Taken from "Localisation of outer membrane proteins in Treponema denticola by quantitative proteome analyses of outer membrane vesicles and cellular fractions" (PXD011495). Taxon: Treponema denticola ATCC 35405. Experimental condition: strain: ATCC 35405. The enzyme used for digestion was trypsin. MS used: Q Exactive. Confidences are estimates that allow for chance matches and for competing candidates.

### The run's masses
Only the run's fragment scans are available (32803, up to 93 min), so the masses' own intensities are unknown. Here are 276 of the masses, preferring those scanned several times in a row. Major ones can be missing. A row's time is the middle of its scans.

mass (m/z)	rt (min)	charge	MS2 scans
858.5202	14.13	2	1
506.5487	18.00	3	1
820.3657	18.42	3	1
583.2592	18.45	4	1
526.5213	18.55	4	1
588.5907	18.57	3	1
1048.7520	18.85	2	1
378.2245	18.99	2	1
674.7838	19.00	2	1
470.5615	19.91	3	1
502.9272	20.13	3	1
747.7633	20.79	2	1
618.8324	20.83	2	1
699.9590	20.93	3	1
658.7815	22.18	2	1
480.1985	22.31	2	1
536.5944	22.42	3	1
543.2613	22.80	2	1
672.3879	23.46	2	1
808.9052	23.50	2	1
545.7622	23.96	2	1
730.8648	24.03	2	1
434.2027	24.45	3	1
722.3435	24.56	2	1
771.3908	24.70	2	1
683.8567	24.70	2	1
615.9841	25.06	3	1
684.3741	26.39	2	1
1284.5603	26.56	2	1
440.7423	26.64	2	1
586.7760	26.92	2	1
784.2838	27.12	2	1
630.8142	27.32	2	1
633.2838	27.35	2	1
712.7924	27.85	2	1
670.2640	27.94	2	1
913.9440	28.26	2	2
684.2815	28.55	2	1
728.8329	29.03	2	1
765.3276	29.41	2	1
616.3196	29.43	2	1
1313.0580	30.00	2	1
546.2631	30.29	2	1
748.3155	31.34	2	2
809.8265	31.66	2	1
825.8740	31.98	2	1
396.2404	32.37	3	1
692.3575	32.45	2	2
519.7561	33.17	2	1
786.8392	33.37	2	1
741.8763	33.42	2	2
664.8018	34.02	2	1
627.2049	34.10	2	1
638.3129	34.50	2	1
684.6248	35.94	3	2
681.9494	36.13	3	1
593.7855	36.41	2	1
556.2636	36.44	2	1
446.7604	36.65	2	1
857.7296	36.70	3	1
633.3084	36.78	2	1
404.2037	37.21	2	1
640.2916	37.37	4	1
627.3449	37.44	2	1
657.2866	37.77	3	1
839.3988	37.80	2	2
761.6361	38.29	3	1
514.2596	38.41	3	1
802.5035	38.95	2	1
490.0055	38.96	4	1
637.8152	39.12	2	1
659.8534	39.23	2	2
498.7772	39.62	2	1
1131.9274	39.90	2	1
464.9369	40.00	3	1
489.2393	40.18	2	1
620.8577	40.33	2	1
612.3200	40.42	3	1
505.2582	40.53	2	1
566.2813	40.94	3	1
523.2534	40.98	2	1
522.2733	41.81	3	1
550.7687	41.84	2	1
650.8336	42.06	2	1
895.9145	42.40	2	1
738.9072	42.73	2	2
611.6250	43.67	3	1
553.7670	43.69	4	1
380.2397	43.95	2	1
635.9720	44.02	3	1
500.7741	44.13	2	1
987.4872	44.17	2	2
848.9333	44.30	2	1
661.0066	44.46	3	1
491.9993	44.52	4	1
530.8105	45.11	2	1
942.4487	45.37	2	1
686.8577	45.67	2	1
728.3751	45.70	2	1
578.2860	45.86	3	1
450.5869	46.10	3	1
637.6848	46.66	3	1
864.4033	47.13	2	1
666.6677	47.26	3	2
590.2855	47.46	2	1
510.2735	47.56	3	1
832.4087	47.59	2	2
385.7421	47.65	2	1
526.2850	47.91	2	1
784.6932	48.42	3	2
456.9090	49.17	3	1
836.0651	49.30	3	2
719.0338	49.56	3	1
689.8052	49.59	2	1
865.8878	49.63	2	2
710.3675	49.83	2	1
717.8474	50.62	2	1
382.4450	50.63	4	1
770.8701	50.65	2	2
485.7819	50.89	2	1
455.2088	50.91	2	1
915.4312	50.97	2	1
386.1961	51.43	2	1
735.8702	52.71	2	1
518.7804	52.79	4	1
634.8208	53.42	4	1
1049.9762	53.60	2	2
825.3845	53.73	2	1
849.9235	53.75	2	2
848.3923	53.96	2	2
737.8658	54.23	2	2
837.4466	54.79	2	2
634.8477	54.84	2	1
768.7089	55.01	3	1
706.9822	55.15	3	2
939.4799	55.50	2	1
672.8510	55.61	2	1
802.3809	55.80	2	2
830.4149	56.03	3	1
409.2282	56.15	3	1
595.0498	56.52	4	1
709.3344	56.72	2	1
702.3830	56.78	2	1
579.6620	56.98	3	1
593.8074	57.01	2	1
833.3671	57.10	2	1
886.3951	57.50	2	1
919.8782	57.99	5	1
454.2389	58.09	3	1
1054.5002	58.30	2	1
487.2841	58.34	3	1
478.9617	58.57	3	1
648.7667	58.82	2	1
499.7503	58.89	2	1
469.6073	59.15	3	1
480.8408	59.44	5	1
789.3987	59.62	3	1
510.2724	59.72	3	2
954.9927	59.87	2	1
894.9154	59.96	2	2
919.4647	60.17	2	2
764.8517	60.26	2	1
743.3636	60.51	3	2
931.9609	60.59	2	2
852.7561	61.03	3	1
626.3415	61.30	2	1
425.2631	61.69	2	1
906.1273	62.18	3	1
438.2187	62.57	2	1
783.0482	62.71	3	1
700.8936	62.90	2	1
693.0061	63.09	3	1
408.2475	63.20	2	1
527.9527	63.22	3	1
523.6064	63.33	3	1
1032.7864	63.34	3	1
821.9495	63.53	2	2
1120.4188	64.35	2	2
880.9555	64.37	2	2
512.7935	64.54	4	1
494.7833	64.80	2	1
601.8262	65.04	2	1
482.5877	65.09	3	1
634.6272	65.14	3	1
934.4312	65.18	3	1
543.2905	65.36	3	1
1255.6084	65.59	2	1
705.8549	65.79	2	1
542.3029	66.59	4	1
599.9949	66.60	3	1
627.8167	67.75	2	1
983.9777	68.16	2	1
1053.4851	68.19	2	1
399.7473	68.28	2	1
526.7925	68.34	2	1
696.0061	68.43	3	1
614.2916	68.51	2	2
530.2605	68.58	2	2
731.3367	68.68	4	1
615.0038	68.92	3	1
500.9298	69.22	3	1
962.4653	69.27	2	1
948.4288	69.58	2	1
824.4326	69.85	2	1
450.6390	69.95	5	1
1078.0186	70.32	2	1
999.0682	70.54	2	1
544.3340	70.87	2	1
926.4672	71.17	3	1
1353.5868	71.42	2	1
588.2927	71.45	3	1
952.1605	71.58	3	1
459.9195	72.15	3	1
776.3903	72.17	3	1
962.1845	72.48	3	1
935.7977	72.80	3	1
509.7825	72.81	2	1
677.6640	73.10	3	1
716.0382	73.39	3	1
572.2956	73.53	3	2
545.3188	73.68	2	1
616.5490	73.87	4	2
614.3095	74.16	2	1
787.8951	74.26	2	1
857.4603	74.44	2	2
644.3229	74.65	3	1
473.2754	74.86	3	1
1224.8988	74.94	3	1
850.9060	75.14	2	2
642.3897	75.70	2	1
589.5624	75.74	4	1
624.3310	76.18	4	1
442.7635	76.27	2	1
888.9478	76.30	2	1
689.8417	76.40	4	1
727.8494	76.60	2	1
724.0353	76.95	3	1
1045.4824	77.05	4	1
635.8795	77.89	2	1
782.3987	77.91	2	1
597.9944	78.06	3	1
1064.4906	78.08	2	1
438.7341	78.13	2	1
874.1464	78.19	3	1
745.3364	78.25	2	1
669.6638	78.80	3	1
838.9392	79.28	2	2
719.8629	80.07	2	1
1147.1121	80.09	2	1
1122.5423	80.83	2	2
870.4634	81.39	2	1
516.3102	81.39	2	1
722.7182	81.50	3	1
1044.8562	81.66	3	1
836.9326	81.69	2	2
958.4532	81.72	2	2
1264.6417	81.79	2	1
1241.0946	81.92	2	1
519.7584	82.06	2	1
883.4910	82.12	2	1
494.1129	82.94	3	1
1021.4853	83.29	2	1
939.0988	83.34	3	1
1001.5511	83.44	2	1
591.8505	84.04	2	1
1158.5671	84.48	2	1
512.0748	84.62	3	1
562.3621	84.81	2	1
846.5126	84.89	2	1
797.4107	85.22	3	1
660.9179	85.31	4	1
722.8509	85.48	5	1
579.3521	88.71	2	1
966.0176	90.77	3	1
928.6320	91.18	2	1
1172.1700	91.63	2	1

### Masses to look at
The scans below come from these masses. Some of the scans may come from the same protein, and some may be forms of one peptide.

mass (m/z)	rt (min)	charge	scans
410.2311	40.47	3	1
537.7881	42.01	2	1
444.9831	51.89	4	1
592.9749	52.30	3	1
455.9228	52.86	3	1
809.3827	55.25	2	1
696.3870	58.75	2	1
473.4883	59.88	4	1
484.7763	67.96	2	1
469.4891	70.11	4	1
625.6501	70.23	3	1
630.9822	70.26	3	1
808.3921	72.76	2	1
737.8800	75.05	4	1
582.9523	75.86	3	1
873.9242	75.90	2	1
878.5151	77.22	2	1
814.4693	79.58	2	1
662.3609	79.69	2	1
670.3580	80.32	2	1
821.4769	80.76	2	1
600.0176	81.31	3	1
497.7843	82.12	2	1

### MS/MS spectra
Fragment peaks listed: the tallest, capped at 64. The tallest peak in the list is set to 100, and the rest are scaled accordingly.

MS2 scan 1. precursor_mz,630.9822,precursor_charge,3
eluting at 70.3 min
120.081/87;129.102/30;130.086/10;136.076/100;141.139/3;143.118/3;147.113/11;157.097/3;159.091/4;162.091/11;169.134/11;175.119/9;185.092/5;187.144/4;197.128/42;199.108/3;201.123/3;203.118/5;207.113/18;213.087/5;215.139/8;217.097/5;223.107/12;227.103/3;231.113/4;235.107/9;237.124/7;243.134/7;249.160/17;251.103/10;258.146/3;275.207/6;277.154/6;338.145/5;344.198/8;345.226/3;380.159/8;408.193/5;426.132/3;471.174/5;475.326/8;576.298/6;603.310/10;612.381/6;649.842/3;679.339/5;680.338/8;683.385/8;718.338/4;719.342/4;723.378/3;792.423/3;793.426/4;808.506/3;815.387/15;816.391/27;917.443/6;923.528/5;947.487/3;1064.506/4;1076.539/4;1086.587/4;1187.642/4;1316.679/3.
Possible identities:
* FSYLETYDM(+15.99)LHSLKK [0.90]
Source protein: Pyruvate ferredoxin/flavodoxin oxidoreductase family protein (TDE_0665, Q73PY0)
What each peak is: 147.113 is y1, 275.207 is y2, 475.326 is y4, 612.381 is y5, 235.107 is b2, 129.102 is y1-H2O, 130.086 is y1-NH3, 808.506 is y7-CH4SO, 923.528 is y8-CH4SO, 1086.587 is y9-CH4SO, 1187.642 is y10-CH4SO, 1316.679 is y11-CH4SO, 217.097 is b2-H2O, 380.159 is b3-H2O, 207.113 is a2, 201.123 is int(SL), 215.139 is int(LE-CO), 223.107 is int(SY-CO), 243.134 is int(LE), 249.160 is int(YL-CO), 251.103 is int(SY), 277.154 is int(YL), 426.132 is int(YDM(+15.99)), 120.081 is imm(F), 136.076 is imm(Y)

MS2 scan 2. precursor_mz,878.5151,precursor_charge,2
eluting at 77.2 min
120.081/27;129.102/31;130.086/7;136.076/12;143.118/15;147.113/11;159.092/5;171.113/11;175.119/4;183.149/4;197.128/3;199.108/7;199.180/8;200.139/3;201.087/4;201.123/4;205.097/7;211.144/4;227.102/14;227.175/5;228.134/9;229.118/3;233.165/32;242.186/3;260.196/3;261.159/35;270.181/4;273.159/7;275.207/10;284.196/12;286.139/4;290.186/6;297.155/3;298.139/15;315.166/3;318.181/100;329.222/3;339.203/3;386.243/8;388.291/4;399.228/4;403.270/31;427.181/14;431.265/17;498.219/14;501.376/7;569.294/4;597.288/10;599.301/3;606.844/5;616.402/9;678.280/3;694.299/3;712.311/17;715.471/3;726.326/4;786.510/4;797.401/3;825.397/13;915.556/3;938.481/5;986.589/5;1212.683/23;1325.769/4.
Possible identities:
* IFGILPEAEAVDLIKK [0.99]
Source protein: Pyruvate ferredoxin/flavodoxin oxidoreductase family protein (TDE_0665, Q73PY0)
What each peak is: 147.113 is y1, 275.207 is y2, 388.291 is y3, 501.376 is y4, 616.402 is y5, 715.471 is y6, 786.510 is y7, 915.556 is y8, 986.589 is y9, 1212.683 is y11, 606.844 is y11 2+, 1325.769 is y12, 261.159 is b2, 318.181 is b3, 431.265 is b4, 129.102 is y1-H2O, 130.086 is y1-NH3, 233.165 is a2, 290.186 is a3, 403.270 is a4, 143.118 is int(GI-CO), 171.113 is int(GI), 183.149 is int(LP-CO), 199.108 is int(PE-CO), 199.180 is int(IL-CO), 201.087 is int(EA), 201.123 is int(DL-CO), 205.097 is int(FG), 211.144 is int(LP), 227.102 is int(PE), 227.175 is int(IL), 229.118 is int(DL), 242.186 is int(IK), 284.196 is int(GIL), 286.139 is int(AVD), 298.139 is int(PEA), 427.181 is int(PEAE), 498.219 is int(PEAEA), 597.288 is int(PEAEAV), 120.081 is imm(F)

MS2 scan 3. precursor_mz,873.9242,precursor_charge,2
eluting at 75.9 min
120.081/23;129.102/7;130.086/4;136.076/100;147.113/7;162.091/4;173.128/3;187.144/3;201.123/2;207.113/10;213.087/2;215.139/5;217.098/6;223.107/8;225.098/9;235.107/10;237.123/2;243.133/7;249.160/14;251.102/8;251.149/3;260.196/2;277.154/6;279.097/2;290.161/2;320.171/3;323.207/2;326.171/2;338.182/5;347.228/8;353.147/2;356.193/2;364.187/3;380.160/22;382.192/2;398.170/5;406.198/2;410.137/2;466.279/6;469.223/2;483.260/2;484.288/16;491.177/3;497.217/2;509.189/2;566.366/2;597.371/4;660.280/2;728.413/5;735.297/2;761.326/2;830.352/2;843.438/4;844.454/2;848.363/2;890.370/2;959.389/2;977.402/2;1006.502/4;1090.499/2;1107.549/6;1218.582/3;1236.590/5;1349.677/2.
Possible identities:
* FSYLETYDMLHSLK [0.99]
Source protein: Pyruvate ferredoxin/flavodoxin oxidoreductase family protein (TDE_0665, Q73PY0)
What each peak is: 147.113 is y1, 260.196 is y2, 347.228 is y3, 484.288 is y4, 597.371 is y5, 728.413 is y6, 843.438 is y7, 1006.502 is y8, 1107.549 is y9, 1236.590 is y10, 1349.677 is y11, 235.107 is b2, 398.170 is b3, 129.102 is y1-H2O, 130.086 is y1-NH3, 466.279 is y4-H2O, 1218.582 is y10-H2O, 217.098 is b2-H2O, 380.160 is b3-H2O, 207.113 is a2, 173.128 is int(SL-CO), 201.123 is int(SL), 215.139 is int(LE-CO), 223.107 is int(SY-CO), 225.098 is int(HS), 243.133 is int(LE), 249.160 is int(YL-CO), 251.102 is int(SY), 251.149 is int(LH), 277.154 is int(YL), 279.097 is int(YD), 320.171 is int(LHS-H2O), 338.182 is int(LHS), 364.187 is int(SYL), 382.192 is int(MLH), 406.198 is int(YLE), 410.137 is int(YDM), 469.223 is int(MLHS), 497.217 is int(DMLH), 509.189 is int(ETYD), 120.081 is imm(F), 136.076 is imm(Y)

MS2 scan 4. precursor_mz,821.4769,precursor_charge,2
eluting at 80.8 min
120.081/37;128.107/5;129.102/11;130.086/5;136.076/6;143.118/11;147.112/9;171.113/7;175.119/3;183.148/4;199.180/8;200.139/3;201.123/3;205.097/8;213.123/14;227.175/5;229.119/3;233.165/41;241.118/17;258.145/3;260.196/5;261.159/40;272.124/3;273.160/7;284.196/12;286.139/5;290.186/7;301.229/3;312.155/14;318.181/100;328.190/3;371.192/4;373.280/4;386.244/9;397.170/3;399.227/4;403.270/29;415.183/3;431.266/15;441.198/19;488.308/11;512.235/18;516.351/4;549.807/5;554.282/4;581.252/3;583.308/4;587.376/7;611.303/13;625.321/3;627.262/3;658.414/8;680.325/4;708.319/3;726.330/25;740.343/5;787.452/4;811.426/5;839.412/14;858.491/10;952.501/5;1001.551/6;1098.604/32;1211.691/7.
Relative to scan 2, this peptide measures about 114.08 Da lighter. The peaks in common include that scan's b2, b3, b4 and y1. Moved by the same mass, divided by the ion's charge: that scan's y11 to 1098.604 (y10 here), y11 2+ to 549.807 (y10 2+ here), y12 to 1211.691 (y11 here).
Possible identities:
* IFGILPE(+14.02)AEAVDLIK [0.90]
Source protein: Pyruvate ferredoxin/flavodoxin oxidoreductase family protein (TDE_0665, Q73PY0)
What each peak is: 147.112 is y1, 260.196 is y2, 373.280 is y3, 488.308 is y4, 587.376 is y5, 658.414 is y6, 787.452 is y7, 858.491 is y8, 1001.551 is y9, 1098.604 is y10, 549.807 is y10 2+, 1211.691 is y11, 261.159 is b2, 318.181 is b3, 431.266 is b4, 129.102 is y1-H2O, 130.086 is y1-NH3, 233.165 is a2, 290.186 is a3, 403.270 is a4, 143.118 is int(GI-CO), 171.113 is int(GI), 199.180 is int(IL-CO), 201.123 is int(DL-CO), 205.097 is int(FG), 213.123 is int(PE(+14.02)-CO), 227.175 is int(IL), 229.119 is int(DL), 241.118 is int(PE(+14.02)), 272.124 is int(AEA), 284.196 is int(GIL), 286.139 is int(AVD), 312.155 is int(PE(+14.02)A), 371.192 is int(AEAV), 415.183 is int(E(+14.02)AEA), 441.198 is int(PE(+14.02)AE), 512.235 is int(PE(+14.02)AEA), 611.303 is int(PE(+14.02)AEAV), 120.081 is imm(F)

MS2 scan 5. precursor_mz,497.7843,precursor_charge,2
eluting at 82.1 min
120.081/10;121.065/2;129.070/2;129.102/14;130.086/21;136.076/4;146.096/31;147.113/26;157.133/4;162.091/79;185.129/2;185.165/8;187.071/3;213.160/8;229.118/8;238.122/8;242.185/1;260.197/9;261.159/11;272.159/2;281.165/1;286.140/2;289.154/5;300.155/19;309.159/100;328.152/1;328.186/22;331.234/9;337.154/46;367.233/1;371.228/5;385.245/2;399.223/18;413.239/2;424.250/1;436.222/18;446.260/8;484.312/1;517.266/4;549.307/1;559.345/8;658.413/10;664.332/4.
Possible identities:
* (+26.02)-FYVIDAIK [0.85]
Source protein: Pyruvate ferredoxin/flavodoxin oxidoreductase family protein (TDE_0665, Q73PY0)
What each peak is: 147.113 is y1, 260.197 is y2, 331.234 is y3, 446.260 is y4, 559.345 is y5, 658.413 is y6, 337.154 is b2, 436.222 is b3, 549.307 is b4, 664.332 is b5, 129.102 is y1-H2O, 130.086 is y1-NH3, 242.185 is y2-H2O, 146.096 is a1, 309.159 is a2, 157.133 is int(AI-CO), 185.129 is int(AI), 185.165 is int(VI-CO), 187.071 is int(DA), 213.160 is int(VI), 229.118 is int(ID), 300.155 is int(IDA), 328.186 is int(VID), 399.223 is int(VIDA), 413.239 is int(IDAI), 120.081 is imm(F), 136.076 is imm(Y)

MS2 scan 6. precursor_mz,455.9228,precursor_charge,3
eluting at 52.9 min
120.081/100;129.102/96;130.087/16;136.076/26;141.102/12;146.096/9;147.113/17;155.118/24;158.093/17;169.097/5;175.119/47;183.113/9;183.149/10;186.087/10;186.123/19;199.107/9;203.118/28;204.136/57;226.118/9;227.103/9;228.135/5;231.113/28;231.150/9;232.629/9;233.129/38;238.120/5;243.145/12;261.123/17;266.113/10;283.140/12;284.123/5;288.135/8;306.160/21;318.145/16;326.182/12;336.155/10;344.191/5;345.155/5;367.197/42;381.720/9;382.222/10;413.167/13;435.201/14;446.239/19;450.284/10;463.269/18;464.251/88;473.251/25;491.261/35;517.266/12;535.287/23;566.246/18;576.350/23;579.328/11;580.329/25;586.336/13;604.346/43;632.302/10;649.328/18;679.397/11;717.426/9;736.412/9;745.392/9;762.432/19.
Possible identities:
* KGGTFLLNAPYGK [0.99]
Source protein: Pyruvate ferredoxin/flavodoxin oxidoreductase family protein (TDE_0665, Q73PY0)
What each peak is: 147.113 is y1, 204.136 is y2, 367.197 is y3, 464.251 is y4, 232.629 is y4 2+, 535.287 is y5, 649.328 is y6, 186.123 is b2, 243.145 is b3, 344.191 is b4, 491.261 is b5, 604.346 is b6, 717.426 is b7, 129.102 is y1-H2O, 130.087 is y1-NH3, 446.239 is y4-H2O, 632.302 is y6-NH3, 745.392 is y7-NH3, 169.097 is b2-NH3, 226.118 is b3-NH3, 326.182 is b4-H2O, 473.251 is b5-H2O, 586.336 is b6-H2O, 463.269 is a5, 576.350 is a6, 158.093 is int(NA-CO), 186.087 is int(NA), 228.135 is int(LN), 233.129 is int(PY-CO), 261.123 is int(PY), 283.140 is int(NAP), 318.145 is int(PYG), 120.081 is imm(F), 136.076 is imm(Y)

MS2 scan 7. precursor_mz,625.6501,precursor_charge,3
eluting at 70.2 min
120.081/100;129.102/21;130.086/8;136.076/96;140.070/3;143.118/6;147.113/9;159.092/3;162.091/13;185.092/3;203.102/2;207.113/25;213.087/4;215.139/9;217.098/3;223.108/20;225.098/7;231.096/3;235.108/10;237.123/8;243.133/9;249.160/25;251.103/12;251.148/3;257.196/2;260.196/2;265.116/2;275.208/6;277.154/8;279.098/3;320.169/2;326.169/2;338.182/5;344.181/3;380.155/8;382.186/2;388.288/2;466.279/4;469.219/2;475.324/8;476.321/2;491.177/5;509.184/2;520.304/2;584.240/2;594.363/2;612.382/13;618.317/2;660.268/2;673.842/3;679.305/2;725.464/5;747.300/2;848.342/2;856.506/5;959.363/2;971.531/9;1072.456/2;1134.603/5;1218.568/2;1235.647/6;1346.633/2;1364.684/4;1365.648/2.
Compared with scan 1, the neutral mass is about 16.00 Da lighter. Shared peaks include that scan's b2, y1, y2, y4 and y5.
Possible identities:
* FSYLETYDMLHSLKK [0.99]
Source protein: Pyruvate ferredoxin/flavodoxin oxidoreductase family protein (TDE_0665, Q73PY0)
What each peak is: 147.113 is y1, 275.208 is y2, 388.288 is y3, 475.324 is y4, 612.382 is y5, 725.464 is y6, 856.506 is y7, 971.531 is y8, 1134.603 is y9, 1235.647 is y10, 1364.684 is y11, 235.108 is b2, 129.102 is y1-H2O, 130.086 is y1-NH3, 257.196 is y2-H2O, 673.842 is y11-H2O 2+, 217.098 is b2-H2O, 207.113 is a2, 203.102 is int(ET-CO), 213.087 is int(ET-H2O), 215.139 is int(LE-CO), 223.108 is int(SY-CO), 225.098 is int(HS), 231.096 is int(ET), 237.123 is int(TY-CO), 243.133 is int(LE), 249.160 is int(YL-CO), 251.103 is int(SY), 251.148 is int(LH), 265.116 is int(TY), 277.154 is int(YL), 279.098 is int(YD), 320.169 is int(LHS-H2O), 326.169 is int(LET-H2O), 338.182 is int(LHS), 344.181 is int(LET), 466.279 is int(HSLK), 469.219 is int(MLHS), 509.184 is int(ETYD), 120.081 is imm(F), 136.076 is imm(Y)

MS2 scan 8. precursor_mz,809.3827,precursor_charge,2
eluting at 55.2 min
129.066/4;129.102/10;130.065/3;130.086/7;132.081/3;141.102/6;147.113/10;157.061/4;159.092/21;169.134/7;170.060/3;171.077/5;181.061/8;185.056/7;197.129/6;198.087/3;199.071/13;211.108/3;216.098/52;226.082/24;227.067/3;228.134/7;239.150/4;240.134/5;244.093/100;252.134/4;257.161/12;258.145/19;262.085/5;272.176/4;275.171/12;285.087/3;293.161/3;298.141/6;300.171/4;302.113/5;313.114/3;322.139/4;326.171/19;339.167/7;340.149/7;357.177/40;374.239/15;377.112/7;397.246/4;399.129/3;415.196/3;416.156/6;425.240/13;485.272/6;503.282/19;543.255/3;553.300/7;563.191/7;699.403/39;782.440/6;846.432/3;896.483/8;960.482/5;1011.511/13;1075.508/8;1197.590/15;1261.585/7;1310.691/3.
Possible identities:
* NEIWDNM(+15.99)PVEVQK [0.99]
Source protein: Pyruvate ferredoxin/flavodoxin oxidoreductase family protein (TDE_0665, Q73PY0)
What each peak is: 147.113 is y1, 275.171 is y2, 374.239 is y3, 503.282 is y4, 699.403 is y6, 846.432 is y7, 960.482 is y8, 1075.508 is y9, 1261.585 is y10, 244.093 is b2, 357.177 is b3, 543.255 is b4, 129.102 is y1-H2O, 130.086 is y1-NH3, 257.161 is y2-H2O, 258.145 is y2-NH3, 485.272 is y4-H2O, 782.440 is y7-CH4SO, 896.483 is y8-CH4SO, 1011.511 is y9-CH4SO, 1197.590 is y10-CH4SO, 226.082 is b2-H2O, 227.067 is b2-NH3, 339.167 is b3-H2O, 340.149 is b3-NH3, 216.098 is a2, 169.134 is int(PV-CO), 197.129 is int(PV), 228.134 is int(VQ), 262.085 is int(NM(+15.99)), 272.176 is int(IW-CO), 300.171 is int(IW), 302.113 is int(WD), 326.171 is int(PVE), 377.112 is int(DNM(+15.99)), 415.196 is int(IWD), 416.156 is int(WDN), 425.240 is int(PVEV), 553.300 is int(PVEVQ), 563.191 is int(WDNM(+15.99)), 159.092 is imm(W)

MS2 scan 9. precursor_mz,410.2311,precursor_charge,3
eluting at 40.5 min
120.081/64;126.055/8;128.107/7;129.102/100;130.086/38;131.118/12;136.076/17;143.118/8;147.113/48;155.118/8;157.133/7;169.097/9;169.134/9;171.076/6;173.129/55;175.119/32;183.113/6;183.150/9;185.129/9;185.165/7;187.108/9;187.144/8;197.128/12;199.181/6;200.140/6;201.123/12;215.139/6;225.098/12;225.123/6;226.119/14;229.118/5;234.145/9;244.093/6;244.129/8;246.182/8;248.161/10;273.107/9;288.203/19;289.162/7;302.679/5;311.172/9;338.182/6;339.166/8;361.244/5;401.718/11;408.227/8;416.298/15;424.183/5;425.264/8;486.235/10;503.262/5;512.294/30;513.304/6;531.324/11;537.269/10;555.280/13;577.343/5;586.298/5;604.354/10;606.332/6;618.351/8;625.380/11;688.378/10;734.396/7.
Possible identities:
* (+26.02)-KSGGFTISHLR [0.70]
Source protein: Pyruvate ferredoxin/flavodoxin oxidoreductase family protein (TDE_0665, Q73PY0), if the peptide is right
What each peak is: 175.119 is y1, 288.203 is y2, 425.264 is y3, 512.294 is y4, 625.380 is y5, 155.118 is b1, 503.262 is b5, 225.123 is b2-NH3, 338.182 is b4-H2O, 339.166 is b4-NH3, 486.235 is b5-NH3, 586.298 is b6-H2O, 120.081 is imm(F)

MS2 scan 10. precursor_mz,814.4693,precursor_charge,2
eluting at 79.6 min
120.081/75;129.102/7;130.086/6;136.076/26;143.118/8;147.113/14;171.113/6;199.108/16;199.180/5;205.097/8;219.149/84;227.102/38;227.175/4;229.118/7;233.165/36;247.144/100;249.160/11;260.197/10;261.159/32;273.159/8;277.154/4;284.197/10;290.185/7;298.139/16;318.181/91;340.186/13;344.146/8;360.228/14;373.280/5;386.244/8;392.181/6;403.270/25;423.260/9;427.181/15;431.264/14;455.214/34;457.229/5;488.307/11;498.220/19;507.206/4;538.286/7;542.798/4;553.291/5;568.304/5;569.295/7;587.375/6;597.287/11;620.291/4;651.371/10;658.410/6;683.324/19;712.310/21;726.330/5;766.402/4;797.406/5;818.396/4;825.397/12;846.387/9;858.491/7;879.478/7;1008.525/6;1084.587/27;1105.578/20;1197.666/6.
Relative to scan 4, the neutral mass is about 14.02 Da lighter. The peaks in common include that scan's b4, y1, y2, y3, y4, y5, y6 and y8. Moved by the same mass, divided by the ion's charge: scan 4's y10 to 1084.587, y10 2+ to 542.798, y11 to 1197.666.
Possible identities:
* IFGILPEAEAVDLIK [0.99]
Source protein: Pyruvate ferredoxin/flavodoxin oxidoreductase family protein (TDE_0665, Q73PY0)
What each peak is: 147.113 is y1, 260.197 is y2, 373.280 is y3, 488.307 is y4, 587.375 is y5, 658.410 is y6, 858.491 is y8, 1084.587 is y10, 542.798 is y10 2+, 1197.666 is y11, 261.159 is b2, 318.181 is b3, 431.264 is b4, 129.102 is y1-H2O, 130.086 is y1-NH3, 233.165 is a2, 290.185 is a3, 403.270 is a4, 284.197 is int(GIL), 298.139 is int(PEA), 340.186 is int(LPE), 427.181 is int(PEAE), 498.220 is int(PEAEA), 597.287 is int(PEAEAV), 120.081 is imm(F)

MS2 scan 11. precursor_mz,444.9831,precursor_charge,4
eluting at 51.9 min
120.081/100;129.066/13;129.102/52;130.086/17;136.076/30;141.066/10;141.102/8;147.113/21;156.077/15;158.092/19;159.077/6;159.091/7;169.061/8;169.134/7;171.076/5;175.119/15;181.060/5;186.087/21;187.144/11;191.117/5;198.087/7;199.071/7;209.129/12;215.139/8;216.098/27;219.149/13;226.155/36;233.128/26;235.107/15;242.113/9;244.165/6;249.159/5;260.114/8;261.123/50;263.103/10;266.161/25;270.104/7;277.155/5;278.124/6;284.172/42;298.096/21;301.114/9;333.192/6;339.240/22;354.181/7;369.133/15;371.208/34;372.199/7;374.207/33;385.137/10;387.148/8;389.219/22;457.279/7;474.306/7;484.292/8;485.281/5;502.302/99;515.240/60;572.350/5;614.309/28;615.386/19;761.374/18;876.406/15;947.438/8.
Possible identities:
* KPYLITNADFVAC(+57.02)HK [0.99]
Source protein: Pyruvate ferredoxin/flavodoxin oxidoreductase family protein (TDE_0665, Q73PY0)
What each peak is: 147.113 is y1, 284.172 is y2, 515.240 is y4, 614.309 is y5, 761.374 is y6, 876.406 is y7, 947.438 is y8, 226.155 is b2, 389.219 is b3, 502.302 is b4, 615.386 is b5, 129.102 is y1-H2O, 130.086 is y1-NH3, 266.161 is y2-H2O, 209.129 is b2-NH3, 371.208 is b3-H2O, 484.292 is b4-H2O, 485.281 is b4-NH3, 474.306 is a4, 158.092 is int(NA-CO), 186.087 is int(NA), 187.144 is int(IT-CO), 198.087 is int(TN-H2O), 215.139 is int(IT), 216.098 is int(TN), 233.128 is int(PY-CO), 235.107 is int(DF-CO), 249.159 is int(YL-CO), 261.123 is int(PY), 263.103 is int(DF), 270.104 is int(C(+57.02)H-CO), 277.155 is int(YL), 298.096 is int(C(+57.02)H), 301.114 is int(NAD), 369.133 is int(AC(+57.02)H), 374.207 is int(PYL), 120.081 is imm(F), 136.076 is imm(Y)

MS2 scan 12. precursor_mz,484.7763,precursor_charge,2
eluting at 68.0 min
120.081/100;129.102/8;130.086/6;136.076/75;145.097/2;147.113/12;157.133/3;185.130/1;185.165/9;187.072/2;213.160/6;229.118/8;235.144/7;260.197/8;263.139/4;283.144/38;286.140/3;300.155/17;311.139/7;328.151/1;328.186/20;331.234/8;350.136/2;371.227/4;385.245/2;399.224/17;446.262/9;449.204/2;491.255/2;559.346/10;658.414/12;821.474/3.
Relative to scan 5, this peptide measures about 26.02 Da lighter. Shared peaks include scan 5's y1, y2, y3, y4, y5 and y6. Moved by the same mass: scan 5's b2 to 311.139.
Possible identities:
* FYVIDAIK [0.99]
Source protein: Pyruvate ferredoxin/flavodoxin oxidoreductase family protein (TDE_0665, Q73PY0)
What each peak is: 147.113 is y1, 260.197 is y2, 331.234 is y3, 446.262 is y4, 559.346 is y5, 658.414 is y6, 821.474 is y7, 311.139 is b2, 129.102 is y1-H2O, 130.086 is y1-NH3, 283.144 is a2, 157.133 is int(AI-CO), 185.130 is int(AI), 185.165 is int(VI-CO), 187.072 is int(DA), 213.160 is int(VI), 229.118 is int(ID), 235.144 is int(YV-CO), 263.139 is int(YV), 300.155 is int(IDA), 328.186 is int(VID), 399.224 is int(VIDA), 120.081 is imm(F), 136.076 is imm(Y)

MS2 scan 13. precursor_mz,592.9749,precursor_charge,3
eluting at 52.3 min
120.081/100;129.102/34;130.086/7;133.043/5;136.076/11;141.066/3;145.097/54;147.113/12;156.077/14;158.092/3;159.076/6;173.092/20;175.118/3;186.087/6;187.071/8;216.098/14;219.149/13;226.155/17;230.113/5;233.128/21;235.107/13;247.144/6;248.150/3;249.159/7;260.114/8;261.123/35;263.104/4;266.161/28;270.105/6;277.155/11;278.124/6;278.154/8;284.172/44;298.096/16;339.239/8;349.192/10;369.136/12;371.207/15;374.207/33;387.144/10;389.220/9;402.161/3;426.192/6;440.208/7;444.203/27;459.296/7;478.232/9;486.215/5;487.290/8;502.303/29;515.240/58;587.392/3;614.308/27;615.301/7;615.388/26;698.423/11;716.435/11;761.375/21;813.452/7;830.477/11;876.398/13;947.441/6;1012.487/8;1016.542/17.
Same neutral mass as scan 11, in a different charge state and at about the same time. Recurring here: that scan's b5, y1, y2, y4, y5, y6, y7 and y8.
Possible identities:
* KPYLITNADFVAC(+57.02)HK [0.99]
Source protein: Pyruvate ferredoxin/flavodoxin oxidoreductase family protein (TDE_0665, Q73PY0)
What each peak is: 147.113 is y1, 284.172 is y2, 444.203 is y3, 515.240 is y4, 614.308 is y5, 761.375 is y6, 876.398 is y7, 947.441 is y8, 226.155 is b2, 389.220 is b3, 502.303 is b4, 615.388 is b5, 716.435 is b6, 830.477 is b7, 1016.542 is b9, 129.102 is y1-H2O, 130.086 is y1-NH3, 266.161 is y2-H2O, 426.192 is y3-H2O, 371.207 is b3-H2O, 698.423 is b6-H2O, 813.452 is b7-NH3, 587.392 is a5, 158.092 is int(NA-CO), 159.076 is int(AD-CO), 186.087 is int(NA), 187.071 is int(AD), 216.098 is int(TN), 219.149 is int(FV-CO), 233.128 is int(PY-CO), 235.107 is int(DF-CO), 247.144 is int(FV), 249.159 is int(YL-CO), 261.123 is int(PY), 263.104 is int(DF), 277.155 is int(YL), 298.096 is int(C(+57.02)H), 369.136 is int(AC(+57.02)H), 374.207 is int(PYL), 402.161 is int(TNAD), 487.290 is int(PYLI), 120.081 is imm(F), 133.043 is imm(C(cam)), 136.076 is imm(Y)

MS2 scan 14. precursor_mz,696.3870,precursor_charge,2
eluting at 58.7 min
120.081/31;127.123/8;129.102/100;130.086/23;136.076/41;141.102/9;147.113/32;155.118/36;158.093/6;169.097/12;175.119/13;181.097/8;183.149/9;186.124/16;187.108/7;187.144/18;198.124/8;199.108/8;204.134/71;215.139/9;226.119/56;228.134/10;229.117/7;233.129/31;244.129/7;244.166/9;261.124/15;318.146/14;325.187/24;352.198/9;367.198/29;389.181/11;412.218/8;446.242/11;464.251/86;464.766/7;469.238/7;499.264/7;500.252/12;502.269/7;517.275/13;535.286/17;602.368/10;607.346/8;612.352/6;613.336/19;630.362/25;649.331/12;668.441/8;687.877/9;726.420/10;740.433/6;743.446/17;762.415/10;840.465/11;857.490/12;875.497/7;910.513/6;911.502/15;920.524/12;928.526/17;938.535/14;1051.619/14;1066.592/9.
Relative to scan 6, this peptide measures about 26.01 Da heavier. The peaks in common include scan 6's y1, y2, y3, y4, y5 and y6. Shifted by that mass: scan 6's b5 to 517.275, b6 to 630.362, b7 to 743.446.
Possible identities:
* (+26.02)-KGGTFLLNAPYGK [0.85]
Source protein: Pyruvate ferredoxin/flavodoxin oxidoreductase family protein (TDE_0665, Q73PY0)
What each peak is: 147.113 is y1, 204.134 is y2, 367.198 is y3, 464.251 is y4, 535.286 is y5, 649.331 is y6, 762.415 is y7, 875.497 is y8, 155.118 is b1, 517.275 is b5, 630.362 is b6, 743.446 is b7, 857.490 is b8, 928.526 is b9, 464.766 is b9 2+, 129.102 is y1-H2O, 130.086 is y1-NH3, 186.124 is y2-H2O, 187.108 is y2-NH3, 446.242 is y4-H2O, 352.198 is b4-H2O, 499.264 is b5-H2O, 500.252 is b5-NH3, 612.352 is b6-H2O, 613.336 is b6-NH3, 726.420 is b7-NH3, 840.465 is b8-NH3, 910.513 is b9-H2O, 911.502 is b9-NH3, 127.123 is a1, 602.368 is a6, 687.877 is precursor-NH3 2+, 141.102 is int(AP-CO), 169.097 is int(AP), 228.134 is int(LN), 233.129 is int(PY-CO), 261.124 is int(PY), 318.146 is int(PYG), 389.181 is int(APYG), 120.081 is imm(F), 136.076 is imm(Y)

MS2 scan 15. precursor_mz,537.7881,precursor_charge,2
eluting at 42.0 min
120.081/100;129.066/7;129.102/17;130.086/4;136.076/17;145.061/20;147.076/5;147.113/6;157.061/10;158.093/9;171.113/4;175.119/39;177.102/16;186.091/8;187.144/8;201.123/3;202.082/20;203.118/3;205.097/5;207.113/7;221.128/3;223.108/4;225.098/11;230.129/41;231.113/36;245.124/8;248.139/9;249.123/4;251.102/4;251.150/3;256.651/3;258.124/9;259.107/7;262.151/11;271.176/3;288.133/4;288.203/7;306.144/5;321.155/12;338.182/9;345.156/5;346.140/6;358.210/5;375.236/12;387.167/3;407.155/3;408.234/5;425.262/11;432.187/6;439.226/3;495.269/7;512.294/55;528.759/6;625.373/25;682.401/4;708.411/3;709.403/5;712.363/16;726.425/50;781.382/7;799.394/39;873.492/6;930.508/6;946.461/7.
Possible identities:
* SGGFTISHLR [0.99]
Source protein: Pyruvate ferredoxin/flavodoxin oxidoreductase family protein (TDE_0665, Q73PY0)
What each peak is: 175.119 is y1, 288.203 is y2, 425.262 is y3, 512.294 is y4, 625.373 is y5, 726.425 is y6, 873.492 is y7, 930.508 is y8, 145.061 is b2, 202.082 is b3, 158.093 is y1-NH3, 271.176 is y2-NH3, 408.234 is y3-NH3, 495.269 is y4-NH3, 708.411 is y6-H2O, 709.403 is y6-NH3, 432.187 is b5-H2O, 177.102 is int(GF-CO), 201.123 is int(IS), 205.097 is int(GF), 221.128 is int(FT-CO), 225.098 is int(SH), 231.113 is int(FT-H2O), 249.123 is int(FT), 251.150 is int(HL), 288.133 is int(GFT-H2O), 306.144 is int(GFT), 338.182 is int(ISH), 120.081 is imm(F)
Further peaks fit a co-eluting peptide: QFSSSYLSR [z=2] - 262.151 is y2, 375.236 is y3, 712.363 is y6, 799.394 is y7, 946.461 is y8

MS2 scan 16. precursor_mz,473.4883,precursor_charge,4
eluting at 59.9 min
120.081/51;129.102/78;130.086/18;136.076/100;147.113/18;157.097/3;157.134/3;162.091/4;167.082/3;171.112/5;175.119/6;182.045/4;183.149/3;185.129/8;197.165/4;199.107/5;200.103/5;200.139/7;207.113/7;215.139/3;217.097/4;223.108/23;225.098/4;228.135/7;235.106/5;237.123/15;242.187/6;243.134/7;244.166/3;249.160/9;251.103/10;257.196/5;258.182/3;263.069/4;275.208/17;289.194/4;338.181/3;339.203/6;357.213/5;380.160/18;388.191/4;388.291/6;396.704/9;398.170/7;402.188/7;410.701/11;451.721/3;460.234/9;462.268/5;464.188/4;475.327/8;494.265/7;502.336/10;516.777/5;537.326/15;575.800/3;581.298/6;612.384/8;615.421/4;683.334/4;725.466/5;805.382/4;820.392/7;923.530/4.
Same neutral mass as scan 1, at another charge, but 10 min earlier. Shared peaks include scan 1's b2, y1, y2, y4 and y5.
Possible identities:
* FSYLETYDM(+15.99)LHSLKK [0.99]
Source protein: Pyruvate ferredoxin/flavodoxin oxidoreductase family protein (TDE_0665, Q73PY0)
What each peak is: 147.113 is y1, 275.208 is y2, 388.291 is y3, 475.327 is y4, 612.384 is y5, 725.466 is y6, 494.265 is y8 2+, 575.800 is y9 2+, 235.106 is b2, 398.170 is b3, 129.102 is y1-H2O, 130.086 is y1-NH3, 257.196 is y2-H2O, 258.182 is y2-NH3, 923.530 is y8-CH4SO, 462.268 is y8-CH4SO 2+, 217.097 is b2-H2O, 380.160 is b3-H2O, 207.113 is a2, 215.139 is int(LE-CO), 223.108 is int(SY-CO), 225.098 is int(HS), 243.134 is int(LE), 251.103 is int(SY), 263.069 is int(DM(+15.99)), 338.181 is int(LHS), 120.081 is imm(F), 136.076 is imm(Y)
Further peaks fit a co-eluting peptide: KIDPNDHVLELINIKK [z=4] - 242.187 is b2, 357.213 is b3, 502.336 is y4, 615.421 is y5, 683.334 is b6, 820.392 is b7

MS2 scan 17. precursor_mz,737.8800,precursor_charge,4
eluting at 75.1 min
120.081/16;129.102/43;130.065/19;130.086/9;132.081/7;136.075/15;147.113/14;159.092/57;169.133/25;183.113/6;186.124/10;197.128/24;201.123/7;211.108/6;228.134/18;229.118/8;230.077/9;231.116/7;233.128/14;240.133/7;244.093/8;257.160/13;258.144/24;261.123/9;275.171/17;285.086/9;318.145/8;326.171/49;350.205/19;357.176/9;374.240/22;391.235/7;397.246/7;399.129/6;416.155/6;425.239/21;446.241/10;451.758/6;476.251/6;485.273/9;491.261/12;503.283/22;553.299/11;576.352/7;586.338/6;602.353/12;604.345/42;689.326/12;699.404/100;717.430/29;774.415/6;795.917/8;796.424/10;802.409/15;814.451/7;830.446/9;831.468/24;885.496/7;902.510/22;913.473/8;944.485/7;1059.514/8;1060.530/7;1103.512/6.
Compared with scan 6, this peptide measures about 1582.74 Da heavier. The peaks in common include scan 6's b2, b5, b6, b7 and y1.
Possible identities:
* KGGTFLLNAPYGKNEIWDNMPVEVQK [0.99]
Source protein: Pyruvate ferredoxin/flavodoxin oxidoreductase family protein (TDE_0665, Q73PY0)
What each peak is: 147.113 is y1, 275.171 is y2, 374.240 is y3, 503.283 is y4, 602.353 is y5, 699.404 is y6, 350.205 is y6 2+, 830.446 is y7, 944.485 is y8, 1059.514 is y9, 186.124 is b2, 491.261 is b5, 604.345 is b6, 717.430 is b7, 831.468 is b8, 902.510 is b9, 451.758 is b9 2+, 795.917 is b15 2+, 129.102 is y1-H2O, 130.086 is y1-NH3, 257.160 is y2-H2O, 258.144 is y2-NH3, 485.273 is y4-H2O, 586.338 is b6-H2O, 814.451 is b8-NH3, 576.352 is a6, 169.133 is int(PV-CO), 197.128 is int(PV), 201.123 is int(VE-CO), 211.108 is int(VE-H2O), 228.134 is int(LN), 229.118 is int(VE), 230.077 is int(DN), 233.128 is int(PY-CO), 244.093 is int(NE), 261.123 is int(PY), 318.145 is int(PYG), 326.171 is int(PVE), 357.176 is int(NEI), 416.155 is int(WDN), 425.239 is int(PVEV), 446.241 is int(PYGK), 553.299 is int(PVEVQ), 689.326 is int(PYGKNE), 120.081 is imm(F), 136.075 is imm(Y), 159.092 is imm(W), 796.424 is b15 2+ 13C

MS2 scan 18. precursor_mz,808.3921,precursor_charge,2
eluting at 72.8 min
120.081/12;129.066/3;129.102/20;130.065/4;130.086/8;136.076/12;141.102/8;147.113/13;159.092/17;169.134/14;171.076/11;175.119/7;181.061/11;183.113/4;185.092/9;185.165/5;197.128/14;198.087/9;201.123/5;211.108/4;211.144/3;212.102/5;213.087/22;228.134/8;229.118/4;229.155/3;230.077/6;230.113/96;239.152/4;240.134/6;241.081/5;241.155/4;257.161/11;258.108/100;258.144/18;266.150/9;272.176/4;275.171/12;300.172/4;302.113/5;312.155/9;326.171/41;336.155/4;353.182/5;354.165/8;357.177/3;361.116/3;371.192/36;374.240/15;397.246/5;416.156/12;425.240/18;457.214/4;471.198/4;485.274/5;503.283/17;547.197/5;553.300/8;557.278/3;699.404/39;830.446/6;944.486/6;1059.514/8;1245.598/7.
Relative to scan 8, the neutral mass is about 1.98 Da lighter. Shared peaks include scan 8's y1, y2, y3, y4 and y6.
Possible identities:
* NE(+14.02)IWDNMPVEVQK [0.85]
Source protein: Pyruvate ferredoxin/flavodoxin oxidoreductase family protein (TDE_0665, Q73PY0)
What each peak is: 147.113 is y1, 275.171 is y2, 374.240 is y3, 503.283 is y4, 699.404 is y6, 830.446 is y7, 944.486 is y8, 1059.514 is y9, 1245.598 is y10, 258.108 is b2, 371.192 is b3, 129.102 is y1-H2O, 130.086 is y1-NH3, 257.161 is y2-H2O, 258.144 is y2-NH3, 485.274 is y4-H2O, 241.081 is b2-NH3, 353.182 is b3-H2O, 354.165 is b3-NH3, 230.113 is a2, 169.134 is int(PV-CO), 197.128 is int(PV), 201.123 is int(VE-CO), 211.108 is int(VE-H2O), 228.134 is int(VQ), 229.118 is int(VE), 230.077 is int(DN), 272.176 is int(IW-CO), 300.172 is int(IW), 302.113 is int(WD), 326.171 is int(PVE), 357.177 is int(EVQ), 361.116 is int(DNM), 416.156 is int(WDN), 425.240 is int(PVEV), 457.214 is int(MPVE), 547.197 is int(WDNM), 553.300 is int(PVEVQ), 159.092 is imm(W)

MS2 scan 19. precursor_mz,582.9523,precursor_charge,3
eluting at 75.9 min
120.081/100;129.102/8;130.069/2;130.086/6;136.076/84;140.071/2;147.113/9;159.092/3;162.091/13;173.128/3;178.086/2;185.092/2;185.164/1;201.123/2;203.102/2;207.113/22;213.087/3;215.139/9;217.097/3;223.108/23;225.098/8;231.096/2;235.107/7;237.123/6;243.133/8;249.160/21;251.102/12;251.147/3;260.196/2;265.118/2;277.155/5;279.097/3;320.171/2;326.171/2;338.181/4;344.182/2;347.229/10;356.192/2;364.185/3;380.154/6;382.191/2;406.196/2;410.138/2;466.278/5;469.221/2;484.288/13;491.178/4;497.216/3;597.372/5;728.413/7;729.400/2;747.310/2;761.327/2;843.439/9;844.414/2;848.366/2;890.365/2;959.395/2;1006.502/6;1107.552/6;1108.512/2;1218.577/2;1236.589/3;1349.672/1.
Same neutral mass as scan 3, in a different charge state and at about the same time. The peaks in common include scan 3's y4, y5, y6, y7, y8, y9, y10 and y11.
Possible identities:
* FSYLETYDMLHSLK [0.99]
Source protein: Pyruvate ferredoxin/flavodoxin oxidoreductase family protein (TDE_0665, Q73PY0)
What each peak is: 147.113 is y1, 260.196 is y2, 347.229 is y3, 484.288 is y4, 597.372 is y5, 728.413 is y6, 843.439 is y7, 1006.502 is y8, 1107.552 is y9, 1236.589 is y10, 1349.672 is y11, 235.107 is b2, 129.102 is y1-H2O, 130.086 is y1-NH3, 466.278 is y4-H2O, 356.192 is y6-NH3 2+, 1218.577 is y10-H2O, 217.097 is b2-H2O, 207.113 is a2, 173.128 is int(SL-CO), 201.123 is int(SL), 203.102 is int(ET-CO), 213.087 is int(ET-H2O), 215.139 is int(LE-CO), 223.108 is int(SY-CO), 225.098 is int(HS), 231.096 is int(ET), 237.123 is int(TY-CO), 243.133 is int(LE), 249.160 is int(YL-CO), 251.102 is int(SY), 265.118 is int(TY), 277.155 is int(YL), 279.097 is int(YD), 320.171 is int(LHS-H2O), 326.171 is int(LET-H2O), 338.181 is int(LHS), 344.182 is int(LET), 364.185 is int(SYL), 382.191 is int(MLH), 406.196 is int(YLE), 410.138 is int(YDM), 469.221 is int(MLHS), 497.216 is int(DMLH), 120.081 is imm(F), 136.076 is imm(Y)

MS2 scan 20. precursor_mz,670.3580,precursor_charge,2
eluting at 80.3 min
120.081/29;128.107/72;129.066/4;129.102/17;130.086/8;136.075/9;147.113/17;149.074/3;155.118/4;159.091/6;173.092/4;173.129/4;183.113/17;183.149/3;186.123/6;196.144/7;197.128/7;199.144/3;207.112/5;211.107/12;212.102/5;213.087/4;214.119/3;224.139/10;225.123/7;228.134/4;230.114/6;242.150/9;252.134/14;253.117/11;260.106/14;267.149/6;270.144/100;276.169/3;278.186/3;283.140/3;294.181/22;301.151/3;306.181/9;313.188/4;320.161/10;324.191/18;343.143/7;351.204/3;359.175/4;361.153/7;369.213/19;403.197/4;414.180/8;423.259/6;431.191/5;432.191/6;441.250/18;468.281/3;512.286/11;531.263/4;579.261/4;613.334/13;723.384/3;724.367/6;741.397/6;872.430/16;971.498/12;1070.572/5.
Possible identities:
* (+42.01)-INVVMQTAFFK [0.75]
Source protein: Pyruvate ferredoxin/flavodoxin oxidoreductase family protein (TDE_0665, Q73PY0), if the peptide is right
What each peak is: 147.113 is y1, 294.181 is y2, 441.250 is y3, 512.286 is y4, 613.334 is y5, 741.397 is y6, 872.430 is y7, 971.498 is y8, 1070.572 is y9, 270.144 is b2, 369.213 is b3, 468.281 is b4, 129.102 is y1-H2O, 130.086 is y1-NH3, 276.169 is y2-H2O, 723.384 is y6-H2O, 724.367 is y6-NH3, 252.134 is b2-H2O, 253.117 is b2-NH3, 351.204 is b3-H2O, 128.107 is a1, 242.150 is a2, 173.092 is int(TA), 186.123 is int(NV-CO), 199.144 is int(VV), 212.102 is int(QT-H2O), 214.119 is int(NV), 230.114 is int(QT), 260.106 is int(MQ), 283.140 is int(QTA-H2O), 301.151 is int(QTA), 313.188 is int(NVV), 320.161 is int(TAF), 343.143 is int(MQT-H2O), 359.175 is int(VMQ), 361.153 is int(MQT), 432.191 is int(MQTA), 120.081 is imm(F)

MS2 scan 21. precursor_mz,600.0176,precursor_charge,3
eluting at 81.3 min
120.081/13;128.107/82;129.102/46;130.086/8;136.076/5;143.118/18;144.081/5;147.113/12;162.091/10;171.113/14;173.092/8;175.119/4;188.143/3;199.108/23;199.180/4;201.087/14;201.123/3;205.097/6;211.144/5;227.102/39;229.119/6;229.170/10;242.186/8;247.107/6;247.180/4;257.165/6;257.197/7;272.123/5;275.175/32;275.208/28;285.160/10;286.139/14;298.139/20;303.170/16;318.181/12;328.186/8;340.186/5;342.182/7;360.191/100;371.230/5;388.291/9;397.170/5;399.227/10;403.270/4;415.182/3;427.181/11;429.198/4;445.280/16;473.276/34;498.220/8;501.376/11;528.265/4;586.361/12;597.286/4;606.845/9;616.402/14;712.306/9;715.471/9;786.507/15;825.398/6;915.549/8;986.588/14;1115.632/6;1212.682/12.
Against scan 2, the neutral mass is about 42.02 Da heavier. The peaks in common include scan 2's y4, y5, y6, y7, y8, y9, y11 and y11 2+. Moved by the same mass: scan 2's b2 to 303.170, b3 to 360.191, b4 to 473.276.
Possible identities:
* (+42.01)-IFGILPEAEAVDLIKK [0.85]
Source protein: Pyruvate ferredoxin/flavodoxin oxidoreductase family protein (TDE_0665, Q73PY0)
What each peak is: 147.113 is y1, 275.208 is y2, 388.291 is y3, 501.376 is y4, 616.402 is y5, 715.471 is y6, 786.507 is y7, 915.549 is y8, 986.588 is y9, 1115.632 is y10, 1212.682 is y11, 606.845 is y11 2+, 303.170 is b2, 360.191 is b3, 473.276 is b4, 586.361 is b5, 129.102 is y1-H2O, 130.086 is y1-NH3, 257.197 is y2-H2O, 285.160 is b2-H2O, 342.182 is b3-H2O, 128.107 is a1, 275.175 is a2, 445.280 is a4, 143.118 is int(GI-CO), 171.113 is int(GI), 173.092 is int(EA-CO), 199.108 is int(PE-CO), 201.087 is int(EA), 201.123 is int(DL-CO), 205.097 is int(FG), 211.144 is int(LP), 227.102 is int(PE), 229.119 is int(DL), 242.186 is int(IK), 272.123 is int(AEA), 286.139 is int(AVD), 298.139 is int(PEA), 318.181 is int(FGI), 328.186 is int(VDL), 340.186 is int(LPE), 399.227 is int(AVDL), 415.182 is int(EAVD), 427.181 is int(PEAE), 498.220 is int(PEAEA), 597.286 is int(PEAEAV), 120.081 is imm(F)

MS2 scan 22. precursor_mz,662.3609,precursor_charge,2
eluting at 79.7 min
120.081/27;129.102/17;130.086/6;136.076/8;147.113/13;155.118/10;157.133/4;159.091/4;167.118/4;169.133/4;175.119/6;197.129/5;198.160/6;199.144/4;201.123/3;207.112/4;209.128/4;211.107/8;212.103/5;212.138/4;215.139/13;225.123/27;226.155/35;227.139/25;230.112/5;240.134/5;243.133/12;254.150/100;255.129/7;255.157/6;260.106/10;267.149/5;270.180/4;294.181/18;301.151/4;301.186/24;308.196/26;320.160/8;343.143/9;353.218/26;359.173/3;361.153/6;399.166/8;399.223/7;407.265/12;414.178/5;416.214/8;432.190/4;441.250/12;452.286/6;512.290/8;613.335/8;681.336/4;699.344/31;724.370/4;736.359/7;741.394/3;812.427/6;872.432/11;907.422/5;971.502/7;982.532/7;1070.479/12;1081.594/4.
Possible identities:
* (+26.02)-INVVMQTAFFK [0.90]
Source protein: Pyruvate ferredoxin/flavodoxin oxidoreductase family protein (TDE_0665, Q73PY0)
What each peak is: 147.113 is y1, 294.181 is y2, 441.250 is y3, 512.290 is y4, 613.335 is y5, 741.394 is y6, 872.432 is y7, 971.502 is y8, 254.150 is b2, 353.218 is b3, 452.286 is b4, 812.427 is b7, 129.102 is y1-H2O, 130.086 is y1-NH3, 724.370 is y6-NH3, 226.155 is a2, 199.144 is int(VV), 212.103 is int(QT-H2O), 230.112 is int(QT), 260.106 is int(MQ), 301.151 is int(QTA), 320.160 is int(TAF), 343.143 is int(MQT-H2O), 359.173 is int(VMQ), 361.153 is int(MQT), 432.190 is int(MQTA), 120.081 is imm(F)

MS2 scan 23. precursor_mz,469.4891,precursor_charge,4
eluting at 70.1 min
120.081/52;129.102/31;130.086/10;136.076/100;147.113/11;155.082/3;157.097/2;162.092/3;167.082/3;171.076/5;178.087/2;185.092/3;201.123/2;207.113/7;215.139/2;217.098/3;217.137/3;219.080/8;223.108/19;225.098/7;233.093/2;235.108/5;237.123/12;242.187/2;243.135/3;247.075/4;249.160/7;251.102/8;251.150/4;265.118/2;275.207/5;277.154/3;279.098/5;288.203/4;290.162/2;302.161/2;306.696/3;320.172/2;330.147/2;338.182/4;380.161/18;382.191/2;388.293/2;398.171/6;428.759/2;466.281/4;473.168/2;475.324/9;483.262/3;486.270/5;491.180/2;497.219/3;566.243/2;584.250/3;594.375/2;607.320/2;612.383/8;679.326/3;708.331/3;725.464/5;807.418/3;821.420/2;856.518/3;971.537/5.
Same neutral mass as scan 7, at another charge and at about the same time. The peaks in common include scan 7's y1, y2, y3, y4, y5, y6, y7 and y8.
Possible identities:
* FSYLETYDMLHSLKK [0.99]
Source protein: Pyruvate ferredoxin/flavodoxin oxidoreductase family protein (TDE_0665, Q73PY0)
What each peak is: 147.113 is y1, 275.207 is y2, 388.293 is y3, 475.324 is y4, 612.383 is y5, 306.696 is y5 2+, 725.464 is y6, 856.518 is y7, 428.759 is y7 2+, 971.537 is y8, 486.270 is y8 2+, 235.108 is b2, 398.171 is b3, 129.102 is y1-H2O, 130.086 is y1-NH3, 594.375 is y5-H2O, 217.098 is b2-H2O, 380.161 is b3-H2O, 207.113 is a2, 201.123 is int(SL), 215.139 is int(LE-CO), 219.080 is int(DM-CO), 223.108 is int(SY-CO), 225.098 is int(HS), 233.093 is int(SY-H2O), 237.123 is int(TY-CO), 242.187 is int(LK), 243.135 is int(LE), 247.075 is int(DM), 249.160 is int(YL-CO), 251.102 is int(SY), 251.150 is int(LH), 265.118 is int(TY), 277.154 is int(YL), 279.098 is int(YD), 320.172 is int(LHS-H2O), 338.182 is int(LHS), 382.191 is int(MLH), 466.281 is int(HSLK), 497.219 is int(DMLH), 120.081 is imm(F), 136.076 is imm(Y)

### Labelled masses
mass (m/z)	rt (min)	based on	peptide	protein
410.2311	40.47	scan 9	(+26.02)-KSGGFTISHLR (uncertain)	Pyruvate ferredoxin/flavodoxin oxidoreductase family protein (Q73PY0), if the peptide is right
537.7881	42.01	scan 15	SGGFTISHLR	Pyruvate ferredoxin/flavodoxin oxidoreductase family protein (Q73PY0)
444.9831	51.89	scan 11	KPYLITNADFVAC(+57.02)HK	Pyruvate ferredoxin/flavodoxin oxidoreductase family protein (Q73PY0)
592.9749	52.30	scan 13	KPYLITNADFVAC(+57.02)HK	Pyruvate ferredoxin/flavodoxin oxidoreductase family protein (Q73PY0)
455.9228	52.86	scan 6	KGGTFLLNAPYGK	Pyruvate ferredoxin/flavodoxin oxidoreductase family protein (Q73PY0)
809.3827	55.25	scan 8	NEIWDNM(+15.99)PVEVQK	Pyruvate ferredoxin/flavodoxin oxidoreductase family protein (Q73PY0)
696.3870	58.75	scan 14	(+26.02)-KGGTFLLNAPYGK	Pyruvate ferredoxin/flavodoxin oxidoreductase family protein (Q73PY0)
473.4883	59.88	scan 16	FSYLETYDM(+15.99)LHSLKK	Pyruvate ferredoxin/flavodoxin oxidoreductase family protein (Q73PY0)
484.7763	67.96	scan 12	FYVIDAIK	Pyruvate ferredoxin/flavodoxin oxidoreductase family protein (Q73PY0)
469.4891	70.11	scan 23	FSYLETYDMLHSLKK	Pyruvate ferredoxin/flavodoxin oxidoreductase family protein (Q73PY0)
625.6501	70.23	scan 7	FSYLETYDMLHSLKK	Pyruvate ferredoxin/flavodoxin oxidoreductase family protein (Q73PY0)
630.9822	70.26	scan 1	FSYLETYDM(+15.99)LHSLKK	Pyruvate ferredoxin/flavodoxin oxidoreductase family protein (Q73PY0)
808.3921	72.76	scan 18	NE(+14.02)IWDNMPVEVQK	Pyruvate ferredoxin/flavodoxin oxidoreductase family protein (Q73PY0)
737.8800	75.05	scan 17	KGGTFLLNAPYGKNEIWDNMPVEVQK	Pyruvate ferredoxin/flavodoxin oxidoreductase family protein (Q73PY0)
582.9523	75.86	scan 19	FSYLETYDMLHSLK	Pyruvate ferredoxin/flavodoxin oxidoreductase family protein (Q73PY0)
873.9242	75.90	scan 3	FSYLETYDMLHSLK	Pyruvate ferredoxin/flavodoxin oxidoreductase family protein (Q73PY0)
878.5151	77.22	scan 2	IFGILPEAEAVDLIKK	Pyruvate ferredoxin/flavodoxin oxidoreductase family protein (Q73PY0)
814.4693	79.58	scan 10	IFGILPEAEAVDLIK	Pyruvate ferredoxin/flavodoxin oxidoreductase family protein (Q73PY0)
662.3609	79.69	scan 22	(+26.02)-INVVMQTAFFK	Pyruvate ferredoxin/flavodoxin oxidoreductase family protein (Q73PY0)
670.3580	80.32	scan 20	(+42.01)-INVVMQTAFFK (uncertain)	Pyruvate ferredoxin/flavodoxin oxidoreductase family protein (Q73PY0), if the peptide is right
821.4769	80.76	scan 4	IFGILPE(+14.02)AEAVDLIK	Pyruvate ferredoxin/flavodoxin oxidoreductase family protein (Q73PY0)
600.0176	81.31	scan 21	(+42.01)-IFGILPEAEAVDLIKK	Pyruvate ferredoxin/flavodoxin oxidoreductase family protein (Q73PY0)
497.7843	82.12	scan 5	(+26.02)-FYVIDAIK	Pyruvate ferredoxin/flavodoxin oxidoreductase family protein (Q73PY0)

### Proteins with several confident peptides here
- Scans 1, 2, 3, 4, 5, 6, 7, 8, 10, 11, 12, 13, 14, 15, 16, 17, 18, 19, 21, 22 and 23: 11 peptides of Pyruvate ferredoxin/flavodoxin oxidoreductase family protein (TDE_0665, Q73PY0). These scans cover residues 468-477, 485-539, 548-555 and 566-592 of its 1186 residues. Scans 9 and 20 may belong here too.